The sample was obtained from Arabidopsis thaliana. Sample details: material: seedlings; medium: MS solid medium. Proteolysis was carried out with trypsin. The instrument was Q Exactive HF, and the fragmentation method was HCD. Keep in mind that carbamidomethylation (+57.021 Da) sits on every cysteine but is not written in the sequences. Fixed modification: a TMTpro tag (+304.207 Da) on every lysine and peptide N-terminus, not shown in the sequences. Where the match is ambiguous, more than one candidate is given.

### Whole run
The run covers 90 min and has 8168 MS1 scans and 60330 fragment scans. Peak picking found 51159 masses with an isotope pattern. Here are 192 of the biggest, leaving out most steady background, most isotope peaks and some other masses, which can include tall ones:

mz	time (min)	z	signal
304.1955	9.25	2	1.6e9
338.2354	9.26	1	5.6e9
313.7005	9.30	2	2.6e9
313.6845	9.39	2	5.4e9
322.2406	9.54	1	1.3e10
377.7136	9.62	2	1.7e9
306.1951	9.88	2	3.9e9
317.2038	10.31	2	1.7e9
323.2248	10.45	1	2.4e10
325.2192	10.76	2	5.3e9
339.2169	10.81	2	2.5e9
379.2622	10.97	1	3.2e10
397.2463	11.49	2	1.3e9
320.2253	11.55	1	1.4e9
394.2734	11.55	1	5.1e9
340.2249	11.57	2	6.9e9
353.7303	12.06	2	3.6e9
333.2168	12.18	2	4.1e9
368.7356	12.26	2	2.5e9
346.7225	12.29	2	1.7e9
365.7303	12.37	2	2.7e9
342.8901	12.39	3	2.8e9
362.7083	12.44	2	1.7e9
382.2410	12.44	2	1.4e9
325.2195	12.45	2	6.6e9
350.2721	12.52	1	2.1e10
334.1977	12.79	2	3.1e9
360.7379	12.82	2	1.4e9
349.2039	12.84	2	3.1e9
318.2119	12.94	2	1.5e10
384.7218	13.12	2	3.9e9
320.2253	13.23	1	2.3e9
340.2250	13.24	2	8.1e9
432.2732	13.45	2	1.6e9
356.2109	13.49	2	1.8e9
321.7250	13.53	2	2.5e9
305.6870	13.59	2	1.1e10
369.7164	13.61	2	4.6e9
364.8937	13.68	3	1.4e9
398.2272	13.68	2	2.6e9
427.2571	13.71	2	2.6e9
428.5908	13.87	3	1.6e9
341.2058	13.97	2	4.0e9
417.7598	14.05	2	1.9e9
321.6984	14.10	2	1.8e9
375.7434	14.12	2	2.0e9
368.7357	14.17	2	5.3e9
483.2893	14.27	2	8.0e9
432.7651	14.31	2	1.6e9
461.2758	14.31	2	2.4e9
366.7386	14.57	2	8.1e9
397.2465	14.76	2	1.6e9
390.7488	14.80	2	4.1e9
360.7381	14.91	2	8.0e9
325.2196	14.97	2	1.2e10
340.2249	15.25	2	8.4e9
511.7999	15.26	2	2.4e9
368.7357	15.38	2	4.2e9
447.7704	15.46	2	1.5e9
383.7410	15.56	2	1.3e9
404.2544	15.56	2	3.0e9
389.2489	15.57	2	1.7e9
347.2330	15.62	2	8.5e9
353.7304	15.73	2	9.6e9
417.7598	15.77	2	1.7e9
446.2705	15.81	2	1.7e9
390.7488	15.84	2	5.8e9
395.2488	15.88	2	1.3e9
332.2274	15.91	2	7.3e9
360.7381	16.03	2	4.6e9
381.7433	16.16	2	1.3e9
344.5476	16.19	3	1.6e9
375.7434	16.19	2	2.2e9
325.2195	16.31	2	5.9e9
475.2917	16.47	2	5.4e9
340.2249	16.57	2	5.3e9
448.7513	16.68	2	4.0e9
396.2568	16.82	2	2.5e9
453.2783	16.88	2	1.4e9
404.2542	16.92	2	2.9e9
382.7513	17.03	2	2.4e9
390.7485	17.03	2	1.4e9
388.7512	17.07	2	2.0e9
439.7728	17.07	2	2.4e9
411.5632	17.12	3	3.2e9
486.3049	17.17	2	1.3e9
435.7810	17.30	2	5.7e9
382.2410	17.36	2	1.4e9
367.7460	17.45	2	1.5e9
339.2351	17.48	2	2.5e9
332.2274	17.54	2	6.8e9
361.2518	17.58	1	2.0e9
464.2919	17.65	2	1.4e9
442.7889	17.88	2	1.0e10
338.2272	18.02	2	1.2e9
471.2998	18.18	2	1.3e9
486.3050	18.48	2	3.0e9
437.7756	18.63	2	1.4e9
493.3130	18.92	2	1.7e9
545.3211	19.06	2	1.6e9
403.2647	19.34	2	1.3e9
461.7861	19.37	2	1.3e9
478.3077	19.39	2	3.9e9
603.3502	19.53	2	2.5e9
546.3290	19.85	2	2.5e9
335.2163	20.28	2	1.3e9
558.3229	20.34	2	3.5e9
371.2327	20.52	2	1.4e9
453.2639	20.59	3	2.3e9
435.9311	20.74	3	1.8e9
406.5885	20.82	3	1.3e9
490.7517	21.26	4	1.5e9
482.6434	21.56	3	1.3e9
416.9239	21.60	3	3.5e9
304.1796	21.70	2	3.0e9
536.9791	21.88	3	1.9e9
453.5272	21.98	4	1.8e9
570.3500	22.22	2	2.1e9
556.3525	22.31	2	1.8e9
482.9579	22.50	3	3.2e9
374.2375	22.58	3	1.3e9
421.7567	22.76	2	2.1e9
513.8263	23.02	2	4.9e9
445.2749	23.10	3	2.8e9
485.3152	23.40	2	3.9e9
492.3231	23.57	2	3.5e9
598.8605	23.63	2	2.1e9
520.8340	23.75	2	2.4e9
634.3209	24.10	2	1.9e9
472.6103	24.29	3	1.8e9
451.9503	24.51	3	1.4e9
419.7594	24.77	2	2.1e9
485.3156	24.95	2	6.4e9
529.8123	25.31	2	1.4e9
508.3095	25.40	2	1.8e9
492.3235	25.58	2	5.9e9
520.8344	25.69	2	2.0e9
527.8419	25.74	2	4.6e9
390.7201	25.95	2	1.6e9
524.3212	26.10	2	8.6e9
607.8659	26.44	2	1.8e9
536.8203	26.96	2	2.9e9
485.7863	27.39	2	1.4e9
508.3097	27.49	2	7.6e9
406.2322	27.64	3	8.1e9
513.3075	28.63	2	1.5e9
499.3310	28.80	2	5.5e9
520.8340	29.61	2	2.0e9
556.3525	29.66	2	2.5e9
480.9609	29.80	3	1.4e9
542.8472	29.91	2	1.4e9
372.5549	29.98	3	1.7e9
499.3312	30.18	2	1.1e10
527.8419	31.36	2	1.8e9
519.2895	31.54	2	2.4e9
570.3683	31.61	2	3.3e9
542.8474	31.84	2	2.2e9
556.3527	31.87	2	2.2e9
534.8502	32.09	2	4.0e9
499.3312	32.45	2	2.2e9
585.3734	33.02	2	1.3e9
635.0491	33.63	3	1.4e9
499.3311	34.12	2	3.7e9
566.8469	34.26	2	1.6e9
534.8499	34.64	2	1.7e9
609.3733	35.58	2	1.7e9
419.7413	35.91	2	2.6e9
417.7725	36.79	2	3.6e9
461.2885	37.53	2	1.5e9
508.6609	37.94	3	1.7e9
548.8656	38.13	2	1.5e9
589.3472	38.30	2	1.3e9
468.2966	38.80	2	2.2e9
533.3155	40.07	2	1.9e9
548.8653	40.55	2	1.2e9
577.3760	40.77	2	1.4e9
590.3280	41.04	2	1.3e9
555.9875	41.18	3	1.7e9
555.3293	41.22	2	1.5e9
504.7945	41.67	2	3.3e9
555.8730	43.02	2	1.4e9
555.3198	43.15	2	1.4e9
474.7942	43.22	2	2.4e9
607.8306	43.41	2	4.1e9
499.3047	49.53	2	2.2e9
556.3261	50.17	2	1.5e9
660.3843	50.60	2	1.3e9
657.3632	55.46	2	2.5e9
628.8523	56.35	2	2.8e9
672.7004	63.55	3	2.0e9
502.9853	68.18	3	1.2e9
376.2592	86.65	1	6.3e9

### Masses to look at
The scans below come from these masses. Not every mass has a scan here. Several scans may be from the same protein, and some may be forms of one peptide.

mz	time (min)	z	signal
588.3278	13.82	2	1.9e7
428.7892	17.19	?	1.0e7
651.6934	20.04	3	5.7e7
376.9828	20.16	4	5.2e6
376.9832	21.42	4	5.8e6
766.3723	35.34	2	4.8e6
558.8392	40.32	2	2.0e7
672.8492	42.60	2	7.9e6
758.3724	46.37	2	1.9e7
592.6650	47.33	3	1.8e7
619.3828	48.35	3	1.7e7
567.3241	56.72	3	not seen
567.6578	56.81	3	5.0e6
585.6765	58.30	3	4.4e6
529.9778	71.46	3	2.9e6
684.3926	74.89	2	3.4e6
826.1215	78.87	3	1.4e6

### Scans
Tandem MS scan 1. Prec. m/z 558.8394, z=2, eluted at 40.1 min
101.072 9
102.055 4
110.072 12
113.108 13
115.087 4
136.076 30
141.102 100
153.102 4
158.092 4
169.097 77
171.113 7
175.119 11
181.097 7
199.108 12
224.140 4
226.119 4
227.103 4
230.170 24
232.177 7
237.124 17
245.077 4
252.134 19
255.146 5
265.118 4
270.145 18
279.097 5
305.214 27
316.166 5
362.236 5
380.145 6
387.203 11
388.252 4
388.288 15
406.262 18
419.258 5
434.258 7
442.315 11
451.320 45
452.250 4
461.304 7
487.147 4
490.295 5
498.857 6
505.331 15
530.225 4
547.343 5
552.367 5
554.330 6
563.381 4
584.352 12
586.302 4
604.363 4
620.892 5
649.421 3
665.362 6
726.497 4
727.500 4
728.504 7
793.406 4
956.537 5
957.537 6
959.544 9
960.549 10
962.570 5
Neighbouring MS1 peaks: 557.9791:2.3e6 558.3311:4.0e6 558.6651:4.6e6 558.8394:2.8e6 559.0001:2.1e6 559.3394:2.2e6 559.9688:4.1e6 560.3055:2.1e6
Possible identities: no confident match

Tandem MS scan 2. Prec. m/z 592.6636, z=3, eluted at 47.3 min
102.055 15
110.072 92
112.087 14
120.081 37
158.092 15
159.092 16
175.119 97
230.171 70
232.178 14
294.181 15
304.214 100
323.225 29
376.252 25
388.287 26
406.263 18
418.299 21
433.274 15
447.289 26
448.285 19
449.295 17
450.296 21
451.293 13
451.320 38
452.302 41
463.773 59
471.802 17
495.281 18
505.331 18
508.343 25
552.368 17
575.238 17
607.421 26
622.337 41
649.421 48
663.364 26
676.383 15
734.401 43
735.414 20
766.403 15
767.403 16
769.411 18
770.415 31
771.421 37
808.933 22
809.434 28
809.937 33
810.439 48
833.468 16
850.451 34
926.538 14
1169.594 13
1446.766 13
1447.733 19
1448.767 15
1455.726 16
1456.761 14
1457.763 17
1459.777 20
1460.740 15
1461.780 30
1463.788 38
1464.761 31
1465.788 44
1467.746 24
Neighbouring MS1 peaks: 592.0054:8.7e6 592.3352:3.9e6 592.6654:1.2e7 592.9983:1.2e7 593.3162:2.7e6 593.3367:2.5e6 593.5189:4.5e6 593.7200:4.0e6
Possible identities: {"TSELDGFDKR": "high, 99%"}
Matched peaks: immonium E at 102.06, immonium R-NH3 at 112.09, immonium F at 120.08, y1-NH3 at 158.09, y1 at 175.12, y2(2+) at 304.21, b1 at 406.26, y5(2+) at 463.77, y2 at 607.42, b3 at 622.34, b4 at 735.41, b5 at 850.45, y5 at 926.54
Likely also present: QTEAVPPVPTK (3+), giving y1 at 451.32, y2 at 552.37, y3 at 649.42, b3 at 663.36, b4 at 734.40, b5 at 833.47

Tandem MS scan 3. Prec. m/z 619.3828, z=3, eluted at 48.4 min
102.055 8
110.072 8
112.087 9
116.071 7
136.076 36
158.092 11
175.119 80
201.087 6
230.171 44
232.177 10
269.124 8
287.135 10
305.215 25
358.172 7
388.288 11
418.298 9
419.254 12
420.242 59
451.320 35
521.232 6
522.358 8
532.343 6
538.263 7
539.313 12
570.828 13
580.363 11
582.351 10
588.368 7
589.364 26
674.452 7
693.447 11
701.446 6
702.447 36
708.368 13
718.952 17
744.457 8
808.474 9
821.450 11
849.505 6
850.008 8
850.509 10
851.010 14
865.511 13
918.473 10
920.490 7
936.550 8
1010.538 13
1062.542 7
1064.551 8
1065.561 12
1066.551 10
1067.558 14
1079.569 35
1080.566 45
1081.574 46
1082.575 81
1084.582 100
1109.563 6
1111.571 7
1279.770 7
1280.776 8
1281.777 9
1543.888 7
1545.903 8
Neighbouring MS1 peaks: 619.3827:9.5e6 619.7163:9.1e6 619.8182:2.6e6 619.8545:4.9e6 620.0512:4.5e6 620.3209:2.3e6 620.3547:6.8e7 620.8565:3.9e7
Possible identities: {"DPVKDIEK": "fairly high, 90%"}
Matched peaks: immonium E at 102.06, cleaved tag at 305.22, b1 at 420.24, y1 at 451.32, y2 at 580.36, b5(2+) at 582.35, a3 at 588.37, y3 at 693.45, y7(2+) at 718.95, y4 at 808.47

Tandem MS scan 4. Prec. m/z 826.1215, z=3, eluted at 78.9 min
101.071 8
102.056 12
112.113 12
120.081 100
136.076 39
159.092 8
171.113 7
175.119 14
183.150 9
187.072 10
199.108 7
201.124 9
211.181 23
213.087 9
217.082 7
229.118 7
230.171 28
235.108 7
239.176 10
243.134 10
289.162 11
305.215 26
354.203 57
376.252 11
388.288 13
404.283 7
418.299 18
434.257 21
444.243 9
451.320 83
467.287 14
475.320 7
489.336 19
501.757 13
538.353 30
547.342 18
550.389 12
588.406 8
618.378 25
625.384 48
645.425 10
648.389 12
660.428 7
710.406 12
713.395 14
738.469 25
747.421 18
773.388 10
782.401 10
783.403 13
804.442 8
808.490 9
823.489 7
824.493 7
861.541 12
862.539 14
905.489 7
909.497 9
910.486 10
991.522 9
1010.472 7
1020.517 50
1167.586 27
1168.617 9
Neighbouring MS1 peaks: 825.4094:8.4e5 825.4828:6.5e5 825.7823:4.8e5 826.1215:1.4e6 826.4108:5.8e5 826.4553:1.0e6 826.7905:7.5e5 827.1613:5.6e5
Possible identities: {"AIEEGTDFIETDILSSK": "fairly high, 90%"}
Matched peaks: immonium E at 102.06, immonium F at 120.08, internal EG at 187.07, internal LS at 201.12, internal TD at 217.08, internal DI at 229.12, internal IE at 243.13, cleaved tag at 305.22, b1 at 376.25, y1 at 451.32, b2 at 489.34, y2 at 538.35, b3 at 618.38, y3 at 625.38, y4 at 738.47, b4 at 747.42, b5 at 804.44, b6 at 905.49, b7 at 1020.52, b8 at 1167.59

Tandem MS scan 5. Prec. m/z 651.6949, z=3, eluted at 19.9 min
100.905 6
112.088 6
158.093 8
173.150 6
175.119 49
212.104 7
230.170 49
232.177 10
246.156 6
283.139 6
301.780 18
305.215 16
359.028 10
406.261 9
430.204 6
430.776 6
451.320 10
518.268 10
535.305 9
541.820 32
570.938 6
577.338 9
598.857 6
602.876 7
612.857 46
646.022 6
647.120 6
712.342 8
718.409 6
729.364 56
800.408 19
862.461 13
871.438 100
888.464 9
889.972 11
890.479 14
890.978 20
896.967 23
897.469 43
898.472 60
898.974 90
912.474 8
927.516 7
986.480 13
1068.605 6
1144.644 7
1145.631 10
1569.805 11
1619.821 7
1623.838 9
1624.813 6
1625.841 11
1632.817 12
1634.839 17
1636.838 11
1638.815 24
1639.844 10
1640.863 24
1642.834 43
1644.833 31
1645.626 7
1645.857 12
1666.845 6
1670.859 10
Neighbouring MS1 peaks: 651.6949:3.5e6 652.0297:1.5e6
Possible identities: {"TEKDAAPNANSAR": "high, 99%"}
Matched peaks: immonium R-NH3 at 112.09, y1-NH3 at 158.09, y1 at 175.12, y2 at 246.16, internal APN at 283.14, cleaved tag at 305.22, b1 at 406.26, y4-NH3 at 430.20, y5 at 518.27, b2 at 535.31, b4(2+) at 541.82, b5(2+) at 577.34, b6(2+) at 612.86, prec-NH3(3+) at 646.02, y7-NH3 at 712.34, b8(2+) at 718.41, y7 at 729.36, y8 at 800.41, y9 at 871.44, b12(2+) at 889.97, b12(2+) iso1 at 890.48, b12(2+) iso2 at 890.98

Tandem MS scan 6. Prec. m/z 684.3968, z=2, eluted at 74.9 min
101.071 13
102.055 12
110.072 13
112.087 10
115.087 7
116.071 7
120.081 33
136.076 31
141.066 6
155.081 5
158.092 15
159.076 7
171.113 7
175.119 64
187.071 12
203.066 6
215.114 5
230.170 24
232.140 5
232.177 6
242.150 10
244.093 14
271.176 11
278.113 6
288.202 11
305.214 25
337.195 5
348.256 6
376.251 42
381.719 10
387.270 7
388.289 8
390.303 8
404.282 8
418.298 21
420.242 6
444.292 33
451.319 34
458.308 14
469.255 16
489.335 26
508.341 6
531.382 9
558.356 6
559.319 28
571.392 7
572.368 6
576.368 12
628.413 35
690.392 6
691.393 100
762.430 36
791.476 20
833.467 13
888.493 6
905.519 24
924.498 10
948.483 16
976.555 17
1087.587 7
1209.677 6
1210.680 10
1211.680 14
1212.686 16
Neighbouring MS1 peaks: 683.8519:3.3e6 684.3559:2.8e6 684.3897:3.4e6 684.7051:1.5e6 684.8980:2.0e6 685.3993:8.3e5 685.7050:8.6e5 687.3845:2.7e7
Possible identities: {"LIYDDLVGR": "high, 99%"}
Matched peaks: immonium R-NH3 at 112.09, immonium Y at 136.08, y1-NH3 at 158.09, y1 at 175.12, y2-NH3 at 215.11, y2 at 232.14, cleaved tag at 305.21, a1 at 390.30, b1 at 418.30, y4 at 444.29, b2 at 531.38, y5 at 559.32, b5 at 924.50
Likely also present: ALSDAADQANYGLAVLR (3+), giving y2 at 288.20, y3 at 387.27, y4 at 458.31, b2 at 489.34, y5 at 571.39, b3 at 576.37, y6 at 628.41, b4 at 691.39, b5 at 762.43, y7 at 791.48, b6 at 833.47, y8 at 905.52, y9 at 976.56

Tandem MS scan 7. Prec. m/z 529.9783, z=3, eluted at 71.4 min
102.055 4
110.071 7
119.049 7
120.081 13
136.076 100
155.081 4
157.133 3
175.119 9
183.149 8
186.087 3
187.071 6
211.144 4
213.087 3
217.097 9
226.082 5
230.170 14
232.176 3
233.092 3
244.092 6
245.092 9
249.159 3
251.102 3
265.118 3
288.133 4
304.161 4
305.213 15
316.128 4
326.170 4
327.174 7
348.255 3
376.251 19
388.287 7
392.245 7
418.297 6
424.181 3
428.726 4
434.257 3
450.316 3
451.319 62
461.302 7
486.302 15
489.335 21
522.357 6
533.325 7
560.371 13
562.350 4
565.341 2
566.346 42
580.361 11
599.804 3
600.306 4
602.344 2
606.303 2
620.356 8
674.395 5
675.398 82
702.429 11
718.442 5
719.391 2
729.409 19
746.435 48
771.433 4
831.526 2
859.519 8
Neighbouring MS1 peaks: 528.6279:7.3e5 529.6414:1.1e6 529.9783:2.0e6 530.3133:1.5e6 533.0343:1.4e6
Possible identities: {"ALADALYDK": "high, 99%"}
Matched peaks: immonium Y at 136.08, internal AD at 187.07, cleaved tag at 305.21, a1 at 348.26, b1 at 376.25, y1 at 451.32, b2 at 489.34, b3 at 560.37, y2 at 566.35, b4 at 675.40, a5 at 718.44, y3 at 729.41, b5 at 746.44, a6 at 831.53, b6 at 859.52

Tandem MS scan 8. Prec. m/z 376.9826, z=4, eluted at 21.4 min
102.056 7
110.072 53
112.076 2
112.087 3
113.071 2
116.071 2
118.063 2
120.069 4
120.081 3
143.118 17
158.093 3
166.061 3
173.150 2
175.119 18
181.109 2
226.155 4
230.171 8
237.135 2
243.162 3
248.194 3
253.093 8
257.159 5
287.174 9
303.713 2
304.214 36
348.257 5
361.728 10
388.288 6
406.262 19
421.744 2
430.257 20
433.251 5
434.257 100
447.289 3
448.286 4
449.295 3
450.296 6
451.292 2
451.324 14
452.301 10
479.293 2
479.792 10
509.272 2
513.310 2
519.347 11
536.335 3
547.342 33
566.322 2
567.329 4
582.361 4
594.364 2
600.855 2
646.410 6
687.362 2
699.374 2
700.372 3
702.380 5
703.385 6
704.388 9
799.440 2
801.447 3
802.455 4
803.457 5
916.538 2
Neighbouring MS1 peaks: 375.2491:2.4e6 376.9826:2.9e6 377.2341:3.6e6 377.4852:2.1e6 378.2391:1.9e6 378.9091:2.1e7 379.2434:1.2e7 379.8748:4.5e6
Possible identities: {"EIVHDKR": "high, 99%"}
Matched peaks: immonium E at 102.06, immonium H at 110.07, immonium R-NH3 at 112.09, y1-NH3 at 158.09, y1 at 175.12, internal VH at 237.14, internal HD at 253.09, y4(3+) at 287.17, y2(2+) at 304.21, y3(2+) at 361.73, a1 at 406.26, y4-NH3(2+) at 421.74, y4(2+) at 430.26, b1 at 434.26, y5(2+) at 479.79, a2 at 519.35, y6(2+) at 536.34, b2 at 547.34, b3 at 646.41

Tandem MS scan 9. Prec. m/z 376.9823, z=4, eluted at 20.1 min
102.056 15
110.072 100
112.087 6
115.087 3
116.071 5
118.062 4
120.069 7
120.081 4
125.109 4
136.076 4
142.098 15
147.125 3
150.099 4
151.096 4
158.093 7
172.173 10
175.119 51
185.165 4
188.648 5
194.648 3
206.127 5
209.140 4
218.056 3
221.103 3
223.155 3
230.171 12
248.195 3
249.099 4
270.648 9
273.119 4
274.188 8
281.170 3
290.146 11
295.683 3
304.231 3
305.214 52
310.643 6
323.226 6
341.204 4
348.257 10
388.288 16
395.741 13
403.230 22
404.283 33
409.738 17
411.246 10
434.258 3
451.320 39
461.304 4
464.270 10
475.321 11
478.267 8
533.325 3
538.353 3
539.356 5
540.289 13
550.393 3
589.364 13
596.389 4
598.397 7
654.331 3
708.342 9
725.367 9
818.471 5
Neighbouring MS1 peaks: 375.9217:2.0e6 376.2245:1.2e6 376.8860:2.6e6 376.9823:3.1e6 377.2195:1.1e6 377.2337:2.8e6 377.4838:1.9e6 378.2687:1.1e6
Possible identities: {"VEKEHVR": "high, 99%"}
Matched peaks: immonium E at 102.06, immonium H at 110.07, immonium R-NH3 at 112.09, y1-NH3 at 158.09, y1 at 175.12, y3(2+) at 206.13, y4(2+) at 270.65, y2 at 274.19, cleaved tag at 305.21, b1 at 404.28, y3 at 411.25, b2 at 533.33, y4 at 540.29
Likely also present: VANHLDR (3+), giving y2 at 290.15, y3 at 403.23, b2 at 475.32, b3 at 589.36, y5 at 654.33, y6 at 725.37

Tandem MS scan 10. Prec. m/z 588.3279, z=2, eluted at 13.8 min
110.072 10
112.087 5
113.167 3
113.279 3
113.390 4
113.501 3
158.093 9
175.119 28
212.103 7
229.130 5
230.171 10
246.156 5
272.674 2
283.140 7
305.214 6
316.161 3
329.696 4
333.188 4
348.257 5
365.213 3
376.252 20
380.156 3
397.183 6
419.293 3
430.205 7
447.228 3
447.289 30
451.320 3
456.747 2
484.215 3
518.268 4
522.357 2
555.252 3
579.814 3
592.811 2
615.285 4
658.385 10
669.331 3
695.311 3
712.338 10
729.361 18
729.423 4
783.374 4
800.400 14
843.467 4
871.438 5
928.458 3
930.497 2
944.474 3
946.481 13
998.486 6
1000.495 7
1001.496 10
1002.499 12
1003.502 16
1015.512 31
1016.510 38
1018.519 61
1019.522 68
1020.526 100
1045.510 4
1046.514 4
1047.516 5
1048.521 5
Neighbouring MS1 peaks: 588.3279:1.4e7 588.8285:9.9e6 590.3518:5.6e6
Relative to scan 5, this peptide measures about 777.42 Da lighter. The peaks in common include that scan's y1, y2, y5, y7 and y8.
Possible identities: {"AAPNANSAR": "high, 99%"}
Matched peaks: immonium R-NH3 at 112.09, y1-NH3 at 158.09, y1 at 175.12, y2-NH3 at 229.13, y2 at 246.16, internal APN at 283.14, cleaved tag at 305.21, y3-NH3 at 316.16, y3 at 333.19, a1 at 348.26, b1 at 376.25, internal PNAN at 397.18, a2 at 419.29, y4-NH3 at 430.21, y4 at 447.23, b2 at 447.29, internal PNANS at 484.22, y5 at 518.27, internal PNANSA at 555.25, prec-NH3(2+) at 579.81, y6-NH3 at 615.29, b4 at 658.39, y7-NH3 at 712.34, y7 at 729.36, b5 at 729.42, y8-NH3 at 783.37, y8 at 800.40, b6 at 843.47, b7 at 930.50

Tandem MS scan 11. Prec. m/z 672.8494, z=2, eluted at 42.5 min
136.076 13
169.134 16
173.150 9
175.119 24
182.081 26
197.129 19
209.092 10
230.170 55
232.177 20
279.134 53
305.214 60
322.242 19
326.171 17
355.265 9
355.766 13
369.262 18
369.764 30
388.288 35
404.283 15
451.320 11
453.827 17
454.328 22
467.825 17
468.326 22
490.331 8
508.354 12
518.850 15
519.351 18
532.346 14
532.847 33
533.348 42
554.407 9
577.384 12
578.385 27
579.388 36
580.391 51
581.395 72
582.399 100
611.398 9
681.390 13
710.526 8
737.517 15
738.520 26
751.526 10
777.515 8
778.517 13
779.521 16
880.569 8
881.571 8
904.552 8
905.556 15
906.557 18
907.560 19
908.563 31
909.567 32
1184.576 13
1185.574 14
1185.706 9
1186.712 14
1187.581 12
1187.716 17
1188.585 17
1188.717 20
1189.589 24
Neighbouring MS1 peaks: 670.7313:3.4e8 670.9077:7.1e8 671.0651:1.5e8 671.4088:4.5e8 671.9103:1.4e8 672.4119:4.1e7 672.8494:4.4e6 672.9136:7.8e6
Possible identities: {"VYNLCSER": "fairly high, 90%"}
Matched peaks: immonium Y at 136.08, y1 at 175.12, cleaved tag at 305.21, b1 at 404.28, b3 at 681.39

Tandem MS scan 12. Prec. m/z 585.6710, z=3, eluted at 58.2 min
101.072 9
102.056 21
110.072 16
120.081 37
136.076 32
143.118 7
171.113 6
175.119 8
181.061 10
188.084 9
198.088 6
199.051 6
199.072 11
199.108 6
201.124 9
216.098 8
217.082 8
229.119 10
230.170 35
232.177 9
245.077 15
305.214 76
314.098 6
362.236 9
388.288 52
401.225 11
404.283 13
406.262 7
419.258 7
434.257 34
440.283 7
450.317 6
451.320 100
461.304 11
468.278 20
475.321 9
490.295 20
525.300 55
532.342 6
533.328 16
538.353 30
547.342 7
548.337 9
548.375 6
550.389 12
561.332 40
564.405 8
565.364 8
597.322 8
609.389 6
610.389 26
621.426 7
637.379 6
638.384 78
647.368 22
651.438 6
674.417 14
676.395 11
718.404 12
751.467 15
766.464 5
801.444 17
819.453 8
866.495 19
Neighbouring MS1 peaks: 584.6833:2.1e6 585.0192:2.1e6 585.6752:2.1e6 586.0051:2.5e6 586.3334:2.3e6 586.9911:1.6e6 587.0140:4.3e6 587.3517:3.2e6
Possible identities: {"EVNATVADLSK": "fairly high, 90%"}
Matched peaks: immonium E at 102.06, cleaved tag at 305.21, a1 at 406.26, y5(2+) at 419.26, b1 at 434.26, y1 at 451.32, b2 at 533.33, y2 at 538.35, b3 at 647.37, y3 at 651.44, b4 at 718.40, y4 at 766.46, b5-H2O at 801.44, b5 at 819.45

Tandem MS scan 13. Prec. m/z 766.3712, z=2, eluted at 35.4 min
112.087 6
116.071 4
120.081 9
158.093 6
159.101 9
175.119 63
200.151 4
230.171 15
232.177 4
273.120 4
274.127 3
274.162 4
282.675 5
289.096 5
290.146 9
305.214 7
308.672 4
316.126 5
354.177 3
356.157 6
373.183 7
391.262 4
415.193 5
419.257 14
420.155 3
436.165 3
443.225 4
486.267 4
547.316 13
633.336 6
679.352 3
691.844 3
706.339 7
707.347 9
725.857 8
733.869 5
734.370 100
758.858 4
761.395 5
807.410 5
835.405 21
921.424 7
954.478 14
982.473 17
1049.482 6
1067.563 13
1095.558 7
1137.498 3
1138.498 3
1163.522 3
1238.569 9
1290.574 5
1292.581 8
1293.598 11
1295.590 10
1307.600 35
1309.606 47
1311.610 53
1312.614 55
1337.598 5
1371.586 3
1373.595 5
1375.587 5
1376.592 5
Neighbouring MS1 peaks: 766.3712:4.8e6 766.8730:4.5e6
Possible identities: {"NQCQFIM(+15.99)DR": "high, 99%"}
Matched peaks: immonium R-NH3 at 112.09, immonium F at 120.08, y1-NH3 at 158.09, y1 at 175.12, y2-NH3 at 273.12, y2 at 290.15, cleaved tag at 305.21, y3-CH4SO at 373.18, a1 at 391.26, b1 at 419.26, y3-NH3 at 420.16, internal CQF at 436.17, y4-CH4SO at 486.27, b2 at 547.32, y5-CH4SO at 633.34, a3 at 679.35, b3 at 707.35, prec-CH4SO(2+) at 734.37, y6-CH4SO at 761.40, a4 at 807.41, b4 at 835.41, y7-CH4SO at 921.42, a5 at 954.48, b5 at 982.47, y8-CH4SO at 1049.48, a6 at 1067.56, b6 at 1095.56

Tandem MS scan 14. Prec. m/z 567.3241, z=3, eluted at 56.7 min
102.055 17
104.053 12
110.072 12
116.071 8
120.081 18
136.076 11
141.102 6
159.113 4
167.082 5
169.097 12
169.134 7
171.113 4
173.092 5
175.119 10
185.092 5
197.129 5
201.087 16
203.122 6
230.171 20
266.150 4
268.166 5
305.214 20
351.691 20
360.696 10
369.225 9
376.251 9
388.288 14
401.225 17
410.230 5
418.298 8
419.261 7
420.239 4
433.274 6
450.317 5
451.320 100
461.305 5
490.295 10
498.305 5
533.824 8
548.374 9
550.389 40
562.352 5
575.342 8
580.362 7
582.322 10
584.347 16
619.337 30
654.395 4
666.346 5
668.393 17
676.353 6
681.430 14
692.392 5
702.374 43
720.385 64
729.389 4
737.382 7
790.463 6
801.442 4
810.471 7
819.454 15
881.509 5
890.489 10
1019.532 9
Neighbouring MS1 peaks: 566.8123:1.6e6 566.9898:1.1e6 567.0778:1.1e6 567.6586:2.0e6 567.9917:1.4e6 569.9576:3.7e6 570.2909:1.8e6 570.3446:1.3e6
Possible identities: {"AGGETVAEMVK": "high, 99%"}
Matched peaks: immonium E at 102.06, immonium M at 104.05, internal VA at 171.11, internal AE-CO at 173.09, internal AE at 201.09, cleaved tag at 305.21, b1 at 376.25, b2 at 433.27, y1 at 451.32, b3 at 490.30, y2 at 550.39, b4 at 619.34, y3 at 681.43, a5 at 692.39, b5-H2O at 702.37, b5 at 720.39, b6-H2O at 801.44, y4 at 810.47, b6 at 819.45, y5 at 881.51, b7 at 890.49, b8 at 1019.53

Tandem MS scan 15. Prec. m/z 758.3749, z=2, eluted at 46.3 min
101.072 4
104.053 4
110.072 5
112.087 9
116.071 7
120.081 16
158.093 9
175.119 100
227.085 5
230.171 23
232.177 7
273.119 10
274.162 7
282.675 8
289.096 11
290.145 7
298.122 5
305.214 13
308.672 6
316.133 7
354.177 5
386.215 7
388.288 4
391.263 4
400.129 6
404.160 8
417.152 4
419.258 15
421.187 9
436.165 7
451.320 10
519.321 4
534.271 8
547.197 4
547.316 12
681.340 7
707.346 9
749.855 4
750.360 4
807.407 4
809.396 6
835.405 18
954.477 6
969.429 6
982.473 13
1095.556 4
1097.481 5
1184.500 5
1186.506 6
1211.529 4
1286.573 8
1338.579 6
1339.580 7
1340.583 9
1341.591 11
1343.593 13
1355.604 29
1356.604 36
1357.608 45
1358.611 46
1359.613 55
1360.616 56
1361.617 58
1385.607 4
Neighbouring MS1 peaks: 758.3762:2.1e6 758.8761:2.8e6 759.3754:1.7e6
Compared with scan 13, the neutral mass is about 15.99 Da lighter. Shared peaks include that scan's b1, b2, b3, b4, b5, b6, y1 and y2.
Possible identities: {"NQCQFIMDR": "high, 99%"}
Matched peaks: immonium Q at 101.07, immonium M at 104.05, immonium R-NH3 at 112.09, immonium F at 120.08, y1-NH3 at 158.09, y1 at 175.12, y2-NH3 at 273.12, y2 at 290.15, cleaved tag at 305.21, a1 at 391.26, y3-NH3 at 404.16, b1 at 419.26, y3 at 421.19, internal CQF at 436.17, a2 at 519.32, y4 at 534.27, b2 at 547.32, y5 at 681.34, b3 at 707.35, prec-NH3(2+) at 749.86, prec-NH3(2+) iso1 at 750.36, a4 at 807.41, y6 at 809.40, b4 at 835.41, a5 at 954.48, y7 at 969.43, b5 at 982.47, b6 at 1095.56, y8 at 1097.48

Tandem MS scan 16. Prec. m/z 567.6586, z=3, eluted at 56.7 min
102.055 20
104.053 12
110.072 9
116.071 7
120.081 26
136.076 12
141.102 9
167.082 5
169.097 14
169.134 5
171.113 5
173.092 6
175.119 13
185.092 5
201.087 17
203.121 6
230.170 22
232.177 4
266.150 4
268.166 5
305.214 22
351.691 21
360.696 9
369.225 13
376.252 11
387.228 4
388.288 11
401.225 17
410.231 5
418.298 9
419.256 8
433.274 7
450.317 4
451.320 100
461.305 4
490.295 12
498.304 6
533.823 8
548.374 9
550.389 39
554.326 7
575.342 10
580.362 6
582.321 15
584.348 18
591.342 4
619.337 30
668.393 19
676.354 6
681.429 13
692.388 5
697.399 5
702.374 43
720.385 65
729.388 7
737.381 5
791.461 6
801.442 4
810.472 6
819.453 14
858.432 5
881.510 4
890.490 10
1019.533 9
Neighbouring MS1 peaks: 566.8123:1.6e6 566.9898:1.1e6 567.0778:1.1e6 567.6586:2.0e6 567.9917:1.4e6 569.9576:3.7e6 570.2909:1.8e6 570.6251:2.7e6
Possible identities: {"AGGETVAEMVK via the M+1 peak": "high, 99%"}
Matched peaks: immonium E at 102.06, immonium M at 104.05, internal VA at 171.11, internal AE-CO at 173.09, internal AE at 201.09, cleaved tag at 305.21, b1 at 376.25, b2 at 433.27, y1 at 451.32, b3 at 490.30, y2 at 550.39, a4 at 591.34, b4 at 619.34, y3 at 681.43, a5 at 692.39, b5-H2O at 702.37, b5 at 720.39, a6 at 791.46, b6-H2O at 801.44, y4 at 810.47, b6 at 819.45, y5 at 881.51, b7 at 890.49, b8 at 1019.53

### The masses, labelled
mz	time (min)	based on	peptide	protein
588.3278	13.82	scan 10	AAPNANSAR	PER32 (or a close relative)
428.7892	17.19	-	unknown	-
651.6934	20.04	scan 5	TEKDAAPNANSAR	PER32 (or a close relative)
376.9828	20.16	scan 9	VEKEHVR	PRP40A
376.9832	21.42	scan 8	EIVHDKR	PRP40A
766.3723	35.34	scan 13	NQCQFIM(+15.99)DR	PER32 (or a close relative)
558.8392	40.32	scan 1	unknown	-
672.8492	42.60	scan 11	VYNLCSER	PTEN2A (or a close relative)
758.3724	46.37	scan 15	NQCQFIMDR	PER32 (or a close relative)
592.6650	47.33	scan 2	TSELDGFDKR	PTEN2A
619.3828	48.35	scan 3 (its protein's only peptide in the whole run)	DPVKDIEK	hypothetical protein (A0A178UHJ3) (rests on one peptide)
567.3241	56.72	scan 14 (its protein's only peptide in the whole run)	AGGETVAEMVK	PAT (rests on one peptide)
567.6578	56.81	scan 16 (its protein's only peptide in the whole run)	AGGETVAEMVK via the M+1 peak	PAT (rests on one peptide)
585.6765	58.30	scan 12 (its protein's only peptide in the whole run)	EVNATVADLSK	BRM (rests on one peptide)
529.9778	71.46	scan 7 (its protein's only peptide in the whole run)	ALADALYDK	MGD1 (rests on one peptide)
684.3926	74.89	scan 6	LIYDDLVGR	PRP40A
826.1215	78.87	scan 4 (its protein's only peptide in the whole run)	AIEEGTDFIETDILSSK	GDPD5 (rests on one peptide)

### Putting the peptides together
- Scans 2 and 11: 2 peptides of Phosphatidylinositol 3,4,5-trisphosphate 3-phosphatase and protein-tyrosine-phosphatase PTEN2A (PTEN2A, Q9LT75). These scans cover residues 206-213 and 433-442 of its 611 residues. 1 of the peptides could also come from a close relative.
- Scans 5, 10, 13 and 15: 3 peptides of Peroxidase 32 (PER32, Q9LHB9). These scans cover residues 92-104 and 204-212 of its 352 residues. Each could also come from a close relative.
- Scans 6, 8 and 9: 3 peptides of Pre-mRNA-processing protein 40A (PRP40A, B6EUA9). These scans cover residues 432-438, 604-610 and 726-734 of its 958 residues.